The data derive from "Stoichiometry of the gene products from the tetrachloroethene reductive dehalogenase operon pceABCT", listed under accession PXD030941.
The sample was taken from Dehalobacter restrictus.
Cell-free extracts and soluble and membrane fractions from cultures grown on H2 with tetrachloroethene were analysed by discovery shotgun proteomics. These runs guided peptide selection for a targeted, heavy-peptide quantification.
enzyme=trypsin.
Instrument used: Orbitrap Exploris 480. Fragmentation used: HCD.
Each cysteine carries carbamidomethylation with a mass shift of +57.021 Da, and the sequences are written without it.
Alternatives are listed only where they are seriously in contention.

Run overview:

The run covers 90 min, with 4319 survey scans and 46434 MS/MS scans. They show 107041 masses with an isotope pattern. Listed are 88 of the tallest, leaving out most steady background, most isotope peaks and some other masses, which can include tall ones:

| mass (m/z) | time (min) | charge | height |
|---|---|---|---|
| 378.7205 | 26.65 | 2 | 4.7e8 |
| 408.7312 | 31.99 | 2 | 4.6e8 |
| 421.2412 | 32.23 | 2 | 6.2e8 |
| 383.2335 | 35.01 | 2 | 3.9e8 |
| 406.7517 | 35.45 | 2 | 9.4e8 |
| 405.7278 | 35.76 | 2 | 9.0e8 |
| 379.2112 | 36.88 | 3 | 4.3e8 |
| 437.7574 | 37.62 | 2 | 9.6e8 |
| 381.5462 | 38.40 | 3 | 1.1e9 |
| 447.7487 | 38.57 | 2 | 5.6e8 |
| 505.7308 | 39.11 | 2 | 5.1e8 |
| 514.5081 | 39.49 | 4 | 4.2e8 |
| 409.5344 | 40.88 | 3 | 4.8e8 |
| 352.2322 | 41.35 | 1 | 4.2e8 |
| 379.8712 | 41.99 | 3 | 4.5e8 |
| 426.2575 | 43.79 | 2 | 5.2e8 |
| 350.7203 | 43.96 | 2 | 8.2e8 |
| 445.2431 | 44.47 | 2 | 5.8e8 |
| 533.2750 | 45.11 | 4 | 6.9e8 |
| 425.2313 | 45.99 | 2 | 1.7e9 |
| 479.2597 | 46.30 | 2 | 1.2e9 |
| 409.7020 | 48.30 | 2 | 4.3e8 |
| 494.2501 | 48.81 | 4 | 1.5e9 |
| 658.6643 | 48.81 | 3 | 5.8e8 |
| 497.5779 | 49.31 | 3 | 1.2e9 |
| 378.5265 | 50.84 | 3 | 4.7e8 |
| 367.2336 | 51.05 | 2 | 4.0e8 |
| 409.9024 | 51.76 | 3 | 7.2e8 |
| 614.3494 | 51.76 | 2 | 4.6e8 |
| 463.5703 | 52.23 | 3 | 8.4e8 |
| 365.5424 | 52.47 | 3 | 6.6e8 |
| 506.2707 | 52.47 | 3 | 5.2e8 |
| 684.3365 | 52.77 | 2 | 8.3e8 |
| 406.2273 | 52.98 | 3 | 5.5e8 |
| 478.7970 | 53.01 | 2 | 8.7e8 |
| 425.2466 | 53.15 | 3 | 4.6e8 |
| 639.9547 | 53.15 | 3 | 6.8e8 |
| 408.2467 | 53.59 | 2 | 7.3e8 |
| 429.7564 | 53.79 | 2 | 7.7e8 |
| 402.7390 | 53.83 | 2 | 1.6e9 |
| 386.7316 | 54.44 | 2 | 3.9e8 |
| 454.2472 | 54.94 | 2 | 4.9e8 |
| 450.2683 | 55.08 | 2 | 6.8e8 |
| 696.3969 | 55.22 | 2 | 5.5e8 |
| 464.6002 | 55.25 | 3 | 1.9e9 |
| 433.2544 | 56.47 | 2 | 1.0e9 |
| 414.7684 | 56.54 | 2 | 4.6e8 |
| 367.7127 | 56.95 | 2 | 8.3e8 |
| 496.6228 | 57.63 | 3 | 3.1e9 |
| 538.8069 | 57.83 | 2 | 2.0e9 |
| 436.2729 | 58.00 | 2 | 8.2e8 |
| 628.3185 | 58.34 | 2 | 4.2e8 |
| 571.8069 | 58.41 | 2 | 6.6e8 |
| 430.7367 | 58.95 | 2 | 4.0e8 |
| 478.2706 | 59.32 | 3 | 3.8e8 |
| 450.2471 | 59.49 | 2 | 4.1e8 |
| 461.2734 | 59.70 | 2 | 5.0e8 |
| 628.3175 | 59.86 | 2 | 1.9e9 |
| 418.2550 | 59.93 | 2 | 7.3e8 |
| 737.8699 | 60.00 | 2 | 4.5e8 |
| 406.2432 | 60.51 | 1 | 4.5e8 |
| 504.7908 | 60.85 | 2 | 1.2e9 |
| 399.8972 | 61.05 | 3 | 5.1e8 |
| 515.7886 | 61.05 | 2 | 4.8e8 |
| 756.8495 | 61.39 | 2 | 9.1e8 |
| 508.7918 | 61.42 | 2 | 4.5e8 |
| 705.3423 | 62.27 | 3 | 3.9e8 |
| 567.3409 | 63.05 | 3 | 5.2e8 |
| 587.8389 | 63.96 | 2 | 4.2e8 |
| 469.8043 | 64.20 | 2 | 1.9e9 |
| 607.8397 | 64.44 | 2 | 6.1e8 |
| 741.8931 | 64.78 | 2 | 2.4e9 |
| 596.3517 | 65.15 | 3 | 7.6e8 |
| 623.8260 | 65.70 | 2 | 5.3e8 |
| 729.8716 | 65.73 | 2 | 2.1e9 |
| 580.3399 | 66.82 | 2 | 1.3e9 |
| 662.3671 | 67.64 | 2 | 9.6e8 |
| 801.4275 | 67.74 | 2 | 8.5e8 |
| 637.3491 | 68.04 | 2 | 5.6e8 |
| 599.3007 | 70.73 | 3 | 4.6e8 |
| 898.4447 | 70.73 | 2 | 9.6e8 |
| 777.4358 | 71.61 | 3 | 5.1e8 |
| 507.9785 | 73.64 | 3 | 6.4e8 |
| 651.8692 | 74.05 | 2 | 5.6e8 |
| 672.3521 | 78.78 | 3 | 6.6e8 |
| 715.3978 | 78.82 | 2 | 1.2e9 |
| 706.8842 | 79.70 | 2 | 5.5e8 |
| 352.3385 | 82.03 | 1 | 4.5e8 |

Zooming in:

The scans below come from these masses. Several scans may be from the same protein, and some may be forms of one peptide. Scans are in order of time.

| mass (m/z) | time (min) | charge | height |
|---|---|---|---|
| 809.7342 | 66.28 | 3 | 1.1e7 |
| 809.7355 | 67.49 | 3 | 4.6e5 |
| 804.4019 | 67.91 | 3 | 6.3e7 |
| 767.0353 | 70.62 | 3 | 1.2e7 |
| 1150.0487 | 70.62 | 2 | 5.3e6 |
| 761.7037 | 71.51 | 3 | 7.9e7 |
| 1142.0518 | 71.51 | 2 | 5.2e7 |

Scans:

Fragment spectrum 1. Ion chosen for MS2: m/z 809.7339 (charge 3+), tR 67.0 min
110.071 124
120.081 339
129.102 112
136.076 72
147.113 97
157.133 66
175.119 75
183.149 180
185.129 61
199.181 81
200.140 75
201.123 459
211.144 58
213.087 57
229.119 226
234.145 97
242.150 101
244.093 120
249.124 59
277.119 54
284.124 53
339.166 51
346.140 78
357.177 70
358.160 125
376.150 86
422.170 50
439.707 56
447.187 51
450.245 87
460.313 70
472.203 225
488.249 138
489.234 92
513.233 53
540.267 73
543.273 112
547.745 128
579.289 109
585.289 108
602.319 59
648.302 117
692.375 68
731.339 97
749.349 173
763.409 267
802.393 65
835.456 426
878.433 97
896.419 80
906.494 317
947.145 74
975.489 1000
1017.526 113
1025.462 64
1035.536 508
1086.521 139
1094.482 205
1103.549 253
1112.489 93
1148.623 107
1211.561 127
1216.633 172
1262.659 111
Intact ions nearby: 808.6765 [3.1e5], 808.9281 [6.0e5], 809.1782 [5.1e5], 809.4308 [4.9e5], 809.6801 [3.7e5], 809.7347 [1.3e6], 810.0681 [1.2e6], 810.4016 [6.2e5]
Marked peaks: 975.489 y8+; 201.123 internal TV; 120.081 Imm-F; 763.409 y6+; 1103.549 y9+; 1094.482 b10-H2O+; 749.349 b7+; 1216.633 y10+; 1086.521 y9-NH3+; 488.249 y8++; 547.745 b10-H2O++; 1211.561 b11+; 648.302 b6+; 543.273 y9-H2O++; 579.289 y4+; 242.150 internal IQ; 731.339 b7-H2O+; 878.433 y7+; 1112.489 b10+; 450.245 y3+; 896.419 b8+; 175.119 y1+; 692.375 y5+; 157.133 internal AL-CO; 1025.462 b9+; 185.129 internal AL; 249.124 internal TF; 213.087 internal PD; 439.707 b8-H2O++; 277.119 internal FE; 284.124 internal PDA; 513.233 b9++
Top candidate: KM[Oxidation]GDTVTFESVIQPDALEFQR (very strong)
Likely also present: DIENIEAPYDLISK (2+), giving 147.113 y1+; 229.119 b2+; 234.145 y2+; 358.160 b3+; 460.313 y4+; 472.203 b4+; 585.289 b5+; 835.456 y7+; 906.494 y8+; 1035.536 y9+; 1148.623 y10+; 1262.659 y11+

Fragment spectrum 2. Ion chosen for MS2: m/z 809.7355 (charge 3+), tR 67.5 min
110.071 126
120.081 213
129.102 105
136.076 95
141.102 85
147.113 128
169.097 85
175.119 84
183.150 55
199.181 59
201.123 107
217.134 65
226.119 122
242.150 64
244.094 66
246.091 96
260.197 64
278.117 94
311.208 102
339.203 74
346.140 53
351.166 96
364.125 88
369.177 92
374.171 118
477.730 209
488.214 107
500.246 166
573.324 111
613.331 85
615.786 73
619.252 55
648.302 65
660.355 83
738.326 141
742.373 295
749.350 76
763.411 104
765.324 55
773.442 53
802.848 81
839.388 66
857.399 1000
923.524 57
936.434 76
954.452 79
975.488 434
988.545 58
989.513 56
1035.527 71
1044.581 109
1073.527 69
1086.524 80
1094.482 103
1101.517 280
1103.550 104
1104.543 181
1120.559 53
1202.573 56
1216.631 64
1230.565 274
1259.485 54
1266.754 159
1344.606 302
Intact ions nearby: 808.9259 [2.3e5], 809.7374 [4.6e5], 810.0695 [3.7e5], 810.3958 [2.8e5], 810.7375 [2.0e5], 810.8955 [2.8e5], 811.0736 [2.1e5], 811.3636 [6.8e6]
Same precursor as scan 1 and at about the same time. The peaks in common include scan 1's b6+, b7+, y1+, y6+, y8+, y9+ and y10+.
Marked peaks: 975.488 y8+; 120.081 Imm-F; 1103.550 y9+; 763.411 y6+; 1094.482 b10-H2O+; 175.119 y1+; 1086.524 y9-NH3+; 749.350 b7+; 648.302 b6+; 1216.631 y10+
Top candidate: KM[Oxidation]GDTVTFESVIQPDALEFQR (strong)

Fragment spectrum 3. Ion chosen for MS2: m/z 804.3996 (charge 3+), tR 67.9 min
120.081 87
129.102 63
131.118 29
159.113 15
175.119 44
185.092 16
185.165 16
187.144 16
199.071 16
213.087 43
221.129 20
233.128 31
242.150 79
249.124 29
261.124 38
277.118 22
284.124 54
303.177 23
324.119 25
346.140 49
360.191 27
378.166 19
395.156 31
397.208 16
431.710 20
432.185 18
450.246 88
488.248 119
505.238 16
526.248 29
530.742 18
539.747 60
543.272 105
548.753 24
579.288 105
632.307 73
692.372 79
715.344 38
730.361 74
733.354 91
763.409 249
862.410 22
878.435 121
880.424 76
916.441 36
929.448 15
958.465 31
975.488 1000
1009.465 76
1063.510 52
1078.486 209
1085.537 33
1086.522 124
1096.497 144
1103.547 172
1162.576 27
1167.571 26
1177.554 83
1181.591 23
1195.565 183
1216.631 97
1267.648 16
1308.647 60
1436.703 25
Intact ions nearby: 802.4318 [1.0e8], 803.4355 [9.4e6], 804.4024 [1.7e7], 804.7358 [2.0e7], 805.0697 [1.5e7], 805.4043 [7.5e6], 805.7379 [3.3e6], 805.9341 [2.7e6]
Compared with scan 1, the neutral mass is about 16.00 Da lighter. Shared peaks include scan 1's y4+, y5+, y6+, y7+, y8+, y8++, y9+ and y10+. Moved by the same mass, divided by the ion's charge: scan 1's b6+ to 632.307, b7+ to 733.354, b8+ to 880.424, b9+ to 1009.465, b9++ to 505.238.
Marked peaks: 975.488 y8+; 763.409 y6+; 1078.486 b10-H2O+; 1195.565 b11+; 1103.547 y9+; 1096.497 b10+; 1086.522 y9-NH3+; 878.435 y7+; 488.248 y8++; 579.288 y4+; 543.272 y9-H2O++; 1216.631 y10+; 733.354 b7+; 450.246 y3+; 120.081 Imm-F; 1177.554 b11-H2O+; 692.372 y5+; 242.150 internal IQ; 1009.465 b9+; 880.424 b8+; 632.307 b6+; 1308.647 b12+; 539.747 b10-H2O++; 284.124 internal PDA; 175.119 y1+; 213.087 internal PD; 715.344 b7-H2O+; 1085.537 y9-H2O+; 958.465 y8-NH3+; 249.124 internal TF; 526.248 internal PDALE; 1167.571 a11+; 1436.703 b13+; 548.753 b10++; 303.177 y2+; 277.118 internal FE; 862.410 b8-H2O+; 221.129 internal TF-CO; 431.710 b8-H2O++; 378.166 internal TFE; 185.092 internal PD-CO; 397.208 internal PDAL; 505.238 b9++
Top candidate: KMGDTVTFESVIQPDALEFQR (very strong)

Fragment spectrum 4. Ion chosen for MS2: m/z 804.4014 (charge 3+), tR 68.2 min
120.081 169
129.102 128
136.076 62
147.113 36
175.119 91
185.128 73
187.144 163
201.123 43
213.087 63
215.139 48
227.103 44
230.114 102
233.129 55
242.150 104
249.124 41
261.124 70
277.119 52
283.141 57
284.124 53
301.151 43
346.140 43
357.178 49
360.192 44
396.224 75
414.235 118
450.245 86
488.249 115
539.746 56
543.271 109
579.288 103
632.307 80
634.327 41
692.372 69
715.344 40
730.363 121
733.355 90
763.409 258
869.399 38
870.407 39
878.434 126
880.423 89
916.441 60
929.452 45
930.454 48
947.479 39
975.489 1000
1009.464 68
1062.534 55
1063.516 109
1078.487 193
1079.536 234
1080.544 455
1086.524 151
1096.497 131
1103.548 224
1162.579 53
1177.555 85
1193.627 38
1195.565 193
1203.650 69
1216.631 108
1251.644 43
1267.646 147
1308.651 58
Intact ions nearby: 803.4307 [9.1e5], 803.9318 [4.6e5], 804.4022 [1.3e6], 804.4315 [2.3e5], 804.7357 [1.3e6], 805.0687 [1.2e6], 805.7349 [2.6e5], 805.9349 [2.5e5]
The same precursor as scan 3 and at about the same time. Recurring here: scan 3's y4+, y5+, y6+, y7+, y8+, y8++, y9+ and y10+.
Marked peaks: 975.489 y8+; 763.409 y6+; 1103.548 y9+; 1078.487 b10-H2O+; 1195.565 b11+; 120.081 Imm-F; 1086.524 y9-NH3+; 1096.497 b10+; 878.434 y7+; 488.249 y8++; 543.271 y9-H2O++; 1216.631 y10+; 242.150 internal IQ; 579.288 y4+; 175.119 y1+; 733.355 b7+; 880.423 b8+; 450.245 y3+; 1177.555 b11-H2O+; 632.307 b6+; 185.128 internal AL; 692.372 y5+; 1009.464 b9+; 213.087 internal PD; 1308.651 b12+; 539.746 b10-H2O++; 284.124 internal PDA; 277.119 internal FE; 201.123 internal TV; 249.124 internal TF; 715.344 b7-H2O+
Top candidate: KMGDTVTFESVIQPDALEFQR (very strong)

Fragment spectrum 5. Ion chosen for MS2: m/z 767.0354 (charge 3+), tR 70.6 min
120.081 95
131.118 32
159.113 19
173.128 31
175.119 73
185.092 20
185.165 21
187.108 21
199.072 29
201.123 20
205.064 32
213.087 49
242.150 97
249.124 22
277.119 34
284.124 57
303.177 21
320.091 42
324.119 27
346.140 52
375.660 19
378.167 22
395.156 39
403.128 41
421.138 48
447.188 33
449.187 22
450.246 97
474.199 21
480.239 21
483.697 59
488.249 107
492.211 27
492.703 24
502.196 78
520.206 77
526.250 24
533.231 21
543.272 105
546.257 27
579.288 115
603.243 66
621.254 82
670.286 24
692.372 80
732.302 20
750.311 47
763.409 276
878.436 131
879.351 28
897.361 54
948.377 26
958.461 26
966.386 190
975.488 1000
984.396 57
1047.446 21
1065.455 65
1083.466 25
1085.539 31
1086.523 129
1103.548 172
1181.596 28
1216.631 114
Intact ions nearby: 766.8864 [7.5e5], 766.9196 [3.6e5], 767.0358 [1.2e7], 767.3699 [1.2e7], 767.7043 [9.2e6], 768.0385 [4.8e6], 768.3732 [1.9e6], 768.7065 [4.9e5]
Compared with scan 1, this peptide measures about 128.10 Da lighter. The peaks in common include scan 1's y4+, y5+, y6+, y7+, y8+, y8++, y9+ and y10+. Shifted by that mass: scan 1's b6+ to 520.206 (b5+ here), b7+ to 621.254 (b6+ here), b9+ to 897.361 (b8+ here), b10+ to 984.396 (b9+ here), b11+ to 1083.466 (b10+ here).
Marked peaks: 975.488 y8+; 763.409 y6+; 966.386 b9-H2O+; 1103.548 y9+; 878.436 y7+; 1086.523 y9-NH3+; 579.288 y4+; 1216.631 y10+; 488.249 y8++; 543.272 y9-H2O++; 242.150 internal IQ; 450.246 y3+; 120.081 Imm-F; 621.254 b6+; 692.372 y5+; 502.196 b5-H2O+; 520.206 b5+; 175.119 y1+; 603.243 b6-H2O+; 1065.455 b10-H2O+; 984.396 b9+; 284.124 internal PDA; 897.361 b8+; 213.087 internal PD; 421.138 b4+; 750.311 b7-H2O+; 320.091 b3+; 403.128 b4-H2O+; 277.119 internal FE; 205.064 b2+; 173.128 internal TV-CO; 1085.539 y9-H2O+; 879.351 b8-H2O+; 492.211 a5+; 958.461 y8-NH3+; 1083.466 b10+; 526.250 internal PDALE; 249.124 internal TF; 378.167 internal TFE; 187.108 internal SV; 303.177 y2+; 185.092 internal PD-CO; 201.123 internal TV; 159.113 internal SV-CO
Top candidate: M[Oxidation]GDTVTFESVIQPDALEFQR (very strong)

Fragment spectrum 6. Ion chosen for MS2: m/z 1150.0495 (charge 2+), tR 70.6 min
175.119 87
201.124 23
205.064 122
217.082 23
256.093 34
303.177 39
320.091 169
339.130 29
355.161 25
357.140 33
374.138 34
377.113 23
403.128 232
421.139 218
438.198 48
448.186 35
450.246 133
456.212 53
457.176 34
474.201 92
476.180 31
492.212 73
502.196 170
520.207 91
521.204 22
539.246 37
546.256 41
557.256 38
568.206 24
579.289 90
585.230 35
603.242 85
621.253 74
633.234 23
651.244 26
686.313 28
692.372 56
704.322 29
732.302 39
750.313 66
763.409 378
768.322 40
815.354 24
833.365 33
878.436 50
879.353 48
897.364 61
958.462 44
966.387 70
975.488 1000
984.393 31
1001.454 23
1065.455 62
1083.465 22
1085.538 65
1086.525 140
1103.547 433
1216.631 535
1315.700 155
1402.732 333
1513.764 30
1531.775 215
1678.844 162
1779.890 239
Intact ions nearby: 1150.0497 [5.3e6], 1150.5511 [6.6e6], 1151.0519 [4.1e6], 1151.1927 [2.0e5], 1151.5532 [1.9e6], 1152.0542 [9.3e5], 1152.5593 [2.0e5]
The same neutral mass as scan 5, in a different charge state and at about the same time. The peaks in common include scan 5's y3+, y4+, y5+, y6+, y7+, y8+, y9+ and y10+.
Marked peaks: 975.488 y8+; 1216.631 y10+; 1103.547 y9+; 763.409 y6+; 1402.732 y12+; 1779.890 y15+; 403.128 b4-H2O+; 421.139 b4+; 1531.775 y13+; 502.196 b5-H2O+; 320.091 b3+; 1678.844 y14+; 1315.700 y11+; 1086.525 y9-NH3+; 450.246 y3+; 205.064 b2+; 520.207 b5+; 579.289 y4+; 175.119 y1+; 603.242 b6-H2O+; 621.253 b6+; 492.212 a5+; 966.387 b9-H2O+; 750.313 b7-H2O+; 1085.538 y9-H2O+; 1065.455 b10-H2O+; 897.364 b8+; 692.372 y5+; 456.212 b5-CH4SO+; 878.436 y7+; 879.353 b8-H2O+; 958.462 y8-NH3+; 768.322 b7+; 303.177 y2+; 557.256 b6-CH4SO+; 256.093 b3-CH4SO+; 833.365 b8-CH4SO+; 357.140 b4-CH4SO+; 984.393 b9+; 1513.764 y13-H2O+; 704.322 b7-CH4SO+; 217.082 internal DT; 201.124 internal TV; 1083.465 b10+
Top candidate: M[Oxidation]GDTVTFESVIQPDALEFQR (very strong)

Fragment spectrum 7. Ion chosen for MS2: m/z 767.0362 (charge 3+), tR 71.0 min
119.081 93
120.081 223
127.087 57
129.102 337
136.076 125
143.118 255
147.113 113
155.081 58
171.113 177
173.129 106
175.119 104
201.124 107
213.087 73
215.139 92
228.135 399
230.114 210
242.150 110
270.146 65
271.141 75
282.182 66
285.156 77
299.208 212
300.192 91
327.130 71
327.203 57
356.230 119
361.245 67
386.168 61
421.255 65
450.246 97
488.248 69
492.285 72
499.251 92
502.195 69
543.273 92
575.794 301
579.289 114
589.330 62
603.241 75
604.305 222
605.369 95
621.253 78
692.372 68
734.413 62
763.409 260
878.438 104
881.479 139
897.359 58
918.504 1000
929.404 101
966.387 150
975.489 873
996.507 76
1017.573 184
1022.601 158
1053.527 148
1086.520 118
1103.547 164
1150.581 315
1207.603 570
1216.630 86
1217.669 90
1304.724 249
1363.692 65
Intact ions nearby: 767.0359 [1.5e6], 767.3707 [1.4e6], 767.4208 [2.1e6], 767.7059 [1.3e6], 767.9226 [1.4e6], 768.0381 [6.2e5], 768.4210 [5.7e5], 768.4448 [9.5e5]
The same neutral mass as scan 6, at another charge and at about the same time. Shared peaks include that scan's y3+, y4+, y5+, y6+, y7+, y8+, y9+ and y10+.
Marked peaks: 975.489 y8+; 763.409 y6+; 120.081 Imm-F; 1103.547 y9+; 966.387 b9-H2O+; 1086.520 y9-NH3+; 579.289 y4+; 878.438 y7+; 175.119 y1+; 450.246 y3+; 543.273 y9-H2O++; 300.192 internal SVI; 1216.630 y10+; 621.253 b6+; 603.241 b6-H2O+; 488.248 y8++; 502.195 b5-H2O+; 692.372 y5+; 282.182 internal SVI-H2O; 897.359 b8+
Top candidate: M[Oxidation]GDTVTFESVIQPDALEFQR (very strong)

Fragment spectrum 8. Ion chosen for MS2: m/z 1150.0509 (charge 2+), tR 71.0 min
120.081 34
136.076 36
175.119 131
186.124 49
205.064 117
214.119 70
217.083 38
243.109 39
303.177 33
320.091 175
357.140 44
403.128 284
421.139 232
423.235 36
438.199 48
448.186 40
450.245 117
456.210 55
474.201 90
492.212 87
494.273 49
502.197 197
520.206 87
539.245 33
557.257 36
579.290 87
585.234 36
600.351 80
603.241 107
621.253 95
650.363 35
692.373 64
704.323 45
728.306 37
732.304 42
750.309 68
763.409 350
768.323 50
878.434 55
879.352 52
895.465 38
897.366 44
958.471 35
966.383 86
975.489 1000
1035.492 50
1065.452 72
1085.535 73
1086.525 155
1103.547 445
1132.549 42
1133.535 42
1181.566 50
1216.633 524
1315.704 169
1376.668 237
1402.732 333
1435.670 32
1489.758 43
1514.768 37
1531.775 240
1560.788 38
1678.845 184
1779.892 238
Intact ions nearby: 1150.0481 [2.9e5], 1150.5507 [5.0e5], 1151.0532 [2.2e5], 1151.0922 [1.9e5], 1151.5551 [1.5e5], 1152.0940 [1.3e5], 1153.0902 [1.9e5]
Same neutral mass as scan 7, at another charge and at about the same time. Shared peaks include that scan's y3+, y4+, y5+, y6+, y7+, y8+, y9+ and y10+.
Marked peaks: 975.489 y8+; 1216.633 y10+; 1103.547 y9+; 763.409 y6+; 1402.732 y12+; 403.128 b4-H2O+; 1531.775 y13+; 1779.892 y15+; 421.139 b4+; 502.197 b5-H2O+; 1678.845 y14+; 320.091 b3+; 1315.704 y11+; 1086.525 y9-NH3+; 175.119 y1+; 205.064 b2+; 450.245 y3+; 603.241 b6-H2O+; 621.253 b6+; 492.212 a5+; 579.290 y4+; 520.206 b5+; 966.383 b9-H2O+; 1085.535 y9-H2O+; 1065.452 b10-H2O+; 750.309 b7-H2O+; 692.373 y5+; 878.434 y7+; 456.210 b5-CH4SO+; 879.352 b8-H2O+; 768.323 b7+; 704.323 b7-CH4SO+; 357.140 b4-CH4SO+; 897.366 b8+; 1132.549 b11-CH4SO+; 217.083 internal DT; 557.257 b6-CH4SO+; 958.471 y8-NH3+; 120.081 Imm-F; 303.177 y2+
Top candidate: M[Oxidation]GDTVTFESVIQPDALEFQR (very strong)

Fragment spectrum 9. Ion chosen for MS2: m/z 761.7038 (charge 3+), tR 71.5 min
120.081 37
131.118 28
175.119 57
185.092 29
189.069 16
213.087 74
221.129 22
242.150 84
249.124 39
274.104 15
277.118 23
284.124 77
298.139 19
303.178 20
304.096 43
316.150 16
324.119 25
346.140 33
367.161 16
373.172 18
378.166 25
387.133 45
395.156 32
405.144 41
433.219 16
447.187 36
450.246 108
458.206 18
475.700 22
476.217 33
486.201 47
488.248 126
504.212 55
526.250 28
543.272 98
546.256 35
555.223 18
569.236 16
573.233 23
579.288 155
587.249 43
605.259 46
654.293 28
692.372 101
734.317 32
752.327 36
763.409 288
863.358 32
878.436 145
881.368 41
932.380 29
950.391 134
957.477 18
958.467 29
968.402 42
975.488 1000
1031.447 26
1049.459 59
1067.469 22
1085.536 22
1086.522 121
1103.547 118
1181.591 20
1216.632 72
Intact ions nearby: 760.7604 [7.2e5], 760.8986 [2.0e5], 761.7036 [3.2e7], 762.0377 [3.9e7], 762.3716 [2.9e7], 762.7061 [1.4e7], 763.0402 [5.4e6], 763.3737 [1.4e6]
Relative to scan 5, this peptide measures about 15.99 Da lighter. Recurring here: scan 5's y4+, y5+, y6+, y7+, y8+, y8++, y9+ and y10+. Moved by the same mass: that scan's b2+ to 189.069, b3+ to 304.096, b4+ to 405.144, b5+ to 504.212, b6+ to 605.259.
Marked peaks: 975.488 y8+; 763.409 y6+; 579.288 y4+; 878.436 y7+; 950.391 b9-H2O+; 488.248 y8++; 1086.522 y9-NH3+; 1103.547 y9+; 450.246 y3+; 692.372 y5+; 543.272 y9-H2O++; 242.150 internal IQ; 284.124 internal PDA; 213.087 internal PD; 1216.632 y10+; 1049.459 b10-H2O+; 175.119 y1+; 504.212 b5+; 486.201 b5-H2O+; 605.259 b6+; 387.133 b4-H2O+; 304.096 b3+; 587.249 b6-H2O+; 968.402 b9+; 881.368 b8+; 405.144 b4+; 249.124 internal TF; 120.081 Imm-F; 752.327 b7+; 476.217 a5+; 863.358 b8-H2O+; 734.317 b7-H2O+; 185.092 internal PD-CO; 958.467 y8-NH3+; 526.250 internal PDALE; 378.166 internal TFE; 277.118 internal FE; 221.129 internal TF-CO; 1067.469 b10+; 1085.536 y9-H2O+; 303.178 y2+; 298.139 internal DTV-H2O; 957.477 y8-H2O+; 373.172 internal GDTV; 316.150 internal DTV; 433.219 y3-NH3+; 189.069 b2+; 274.104 internal GDT
Top candidate: MGDTVTFESVIQPDALEFQR (very strong)

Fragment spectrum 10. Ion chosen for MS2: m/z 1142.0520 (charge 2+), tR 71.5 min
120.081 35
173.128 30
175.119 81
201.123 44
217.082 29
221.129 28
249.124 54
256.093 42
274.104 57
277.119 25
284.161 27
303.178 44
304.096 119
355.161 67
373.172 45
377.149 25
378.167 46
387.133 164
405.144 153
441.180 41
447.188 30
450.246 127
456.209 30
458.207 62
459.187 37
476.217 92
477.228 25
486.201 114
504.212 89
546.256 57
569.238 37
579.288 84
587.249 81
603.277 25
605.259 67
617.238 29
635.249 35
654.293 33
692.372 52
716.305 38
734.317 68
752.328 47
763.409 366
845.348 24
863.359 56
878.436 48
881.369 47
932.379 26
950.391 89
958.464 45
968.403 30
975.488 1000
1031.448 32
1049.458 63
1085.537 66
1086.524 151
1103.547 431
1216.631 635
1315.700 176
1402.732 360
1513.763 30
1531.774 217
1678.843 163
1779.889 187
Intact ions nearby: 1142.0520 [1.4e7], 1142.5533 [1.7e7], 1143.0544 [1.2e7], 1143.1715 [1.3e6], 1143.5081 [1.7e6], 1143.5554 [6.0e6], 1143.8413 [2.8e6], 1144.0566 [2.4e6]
Same neutral mass as scan 9, at another charge and at about the same time. The peaks in common include that scan's y3+, y4+, y5+, y6+, y7+, y8+, y9+ and y10+.
Marked peaks: 975.488 y8+; 1216.631 y10+; 1103.547 y9+; 763.409 y6+; 1402.732 y12+; 1531.774 y13+; 1779.889 y15+; 1315.700 y11+; 387.133 b4-H2O+; 1678.843 y14+; 405.144 b4+; 1086.524 y9-NH3+; 450.246 y3+; 304.096 b3+; 486.201 b5-H2O+; 476.217 a5+; 950.391 b9-H2O+; 504.212 b5+; 579.288 y4+; 587.249 b6-H2O+; 175.119 y1+; 734.317 b7-H2O+; 605.259 b6+; 1085.537 y9-H2O+; 1049.458 b10-H2O+; 274.104 internal GDT; 863.359 b8-H2O+; 249.124 internal TF; 692.372 y5+; 878.436 y7+; 881.369 b8+; 752.328 b7+; 378.167 internal TFE; 373.172 internal GDTV; 958.464 y8-NH3+; 201.123 internal TV; 303.178 y2+; 256.093 internal GDT-H2O; 120.081 Imm-F; 968.403 b9+; 1513.763 y13-H2O+; 173.128 internal TV-CO; 217.082 internal DT; 221.129 internal TF-CO; 277.119 internal FE; 377.149 a4+
Top candidate: MGDTVTFESVIQPDALEFQR (very strong)

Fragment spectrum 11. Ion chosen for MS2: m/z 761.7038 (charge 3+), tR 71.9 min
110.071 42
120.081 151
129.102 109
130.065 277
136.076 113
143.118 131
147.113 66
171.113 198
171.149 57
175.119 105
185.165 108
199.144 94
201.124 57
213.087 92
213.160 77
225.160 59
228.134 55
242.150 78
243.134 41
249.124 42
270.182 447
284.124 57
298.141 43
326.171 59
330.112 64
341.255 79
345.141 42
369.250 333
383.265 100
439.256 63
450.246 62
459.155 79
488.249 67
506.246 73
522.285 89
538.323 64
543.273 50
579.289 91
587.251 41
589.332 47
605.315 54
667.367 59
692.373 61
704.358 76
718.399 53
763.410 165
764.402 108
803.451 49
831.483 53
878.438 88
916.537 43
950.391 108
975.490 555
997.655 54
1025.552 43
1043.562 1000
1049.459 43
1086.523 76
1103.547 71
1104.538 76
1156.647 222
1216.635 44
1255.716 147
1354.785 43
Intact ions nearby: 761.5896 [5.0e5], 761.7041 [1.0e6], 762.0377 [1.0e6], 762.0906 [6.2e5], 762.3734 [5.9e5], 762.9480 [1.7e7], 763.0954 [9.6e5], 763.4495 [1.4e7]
Same precursor as scan 9 and at about the same time. The peaks in common include that scan's y4+, y5+, y6+, y7+, y8+, y8++, y9+ and y10+.
Marked peaks: 975.490 y8+; 763.410 y6+; 120.081 Imm-F; 950.391 b9-H2O+; 175.119 y1+; 579.289 y4+; 878.438 y7+; 1086.523 y9-NH3+; 1103.547 y9+; 488.249 y8++; 450.246 y3+; 692.373 y5+; 284.124 internal PDA; 543.273 y9-H2O++; 1216.635 y10+; 1049.459 b10-H2O+; 587.251 b6-H2O+
Top candidate: MGDTVTFESVIQPDALEFQR (strong)

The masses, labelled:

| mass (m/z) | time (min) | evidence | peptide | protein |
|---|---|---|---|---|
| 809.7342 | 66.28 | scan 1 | KM[Oxidation]GDTVTFESVIQPDALEFQR | a variant or close relative of Trigger factor (A0A857DK92) |
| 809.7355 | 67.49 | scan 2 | KM[Oxidation]GDTVTFESVIQPDALEFQR | a variant or close relative of Trigger factor (A0A857DK92) |
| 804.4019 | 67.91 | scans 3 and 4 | KMGDTVTFESVIQPDALEFQR | a variant or close relative of Trigger factor (A0A857DK92) |
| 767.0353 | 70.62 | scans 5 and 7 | M[Oxidation]GDTVTFESVIQPDALEFQR | a variant or close relative of Trigger factor (A0A857DK92) |
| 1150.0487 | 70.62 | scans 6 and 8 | M[Oxidation]GDTVTFESVIQPDALEFQR | a variant or close relative of Trigger factor (A0A857DK92) |
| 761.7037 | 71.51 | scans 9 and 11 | MGDTVTFESVIQPDALEFQR | a variant or close relative of Trigger factor (A0A857DK92) |
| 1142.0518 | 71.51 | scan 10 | MGDTVTFESVIQPDALEFQR | a variant or close relative of Trigger factor (A0A857DK92) |

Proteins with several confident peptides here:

- Scans 1, 2, 3, 4, 5, 6, 7, 8, 9, 10 and 11: 2 peptides of Trigger factor (GQ588_12240, A0A857DK92) or of its close relatives.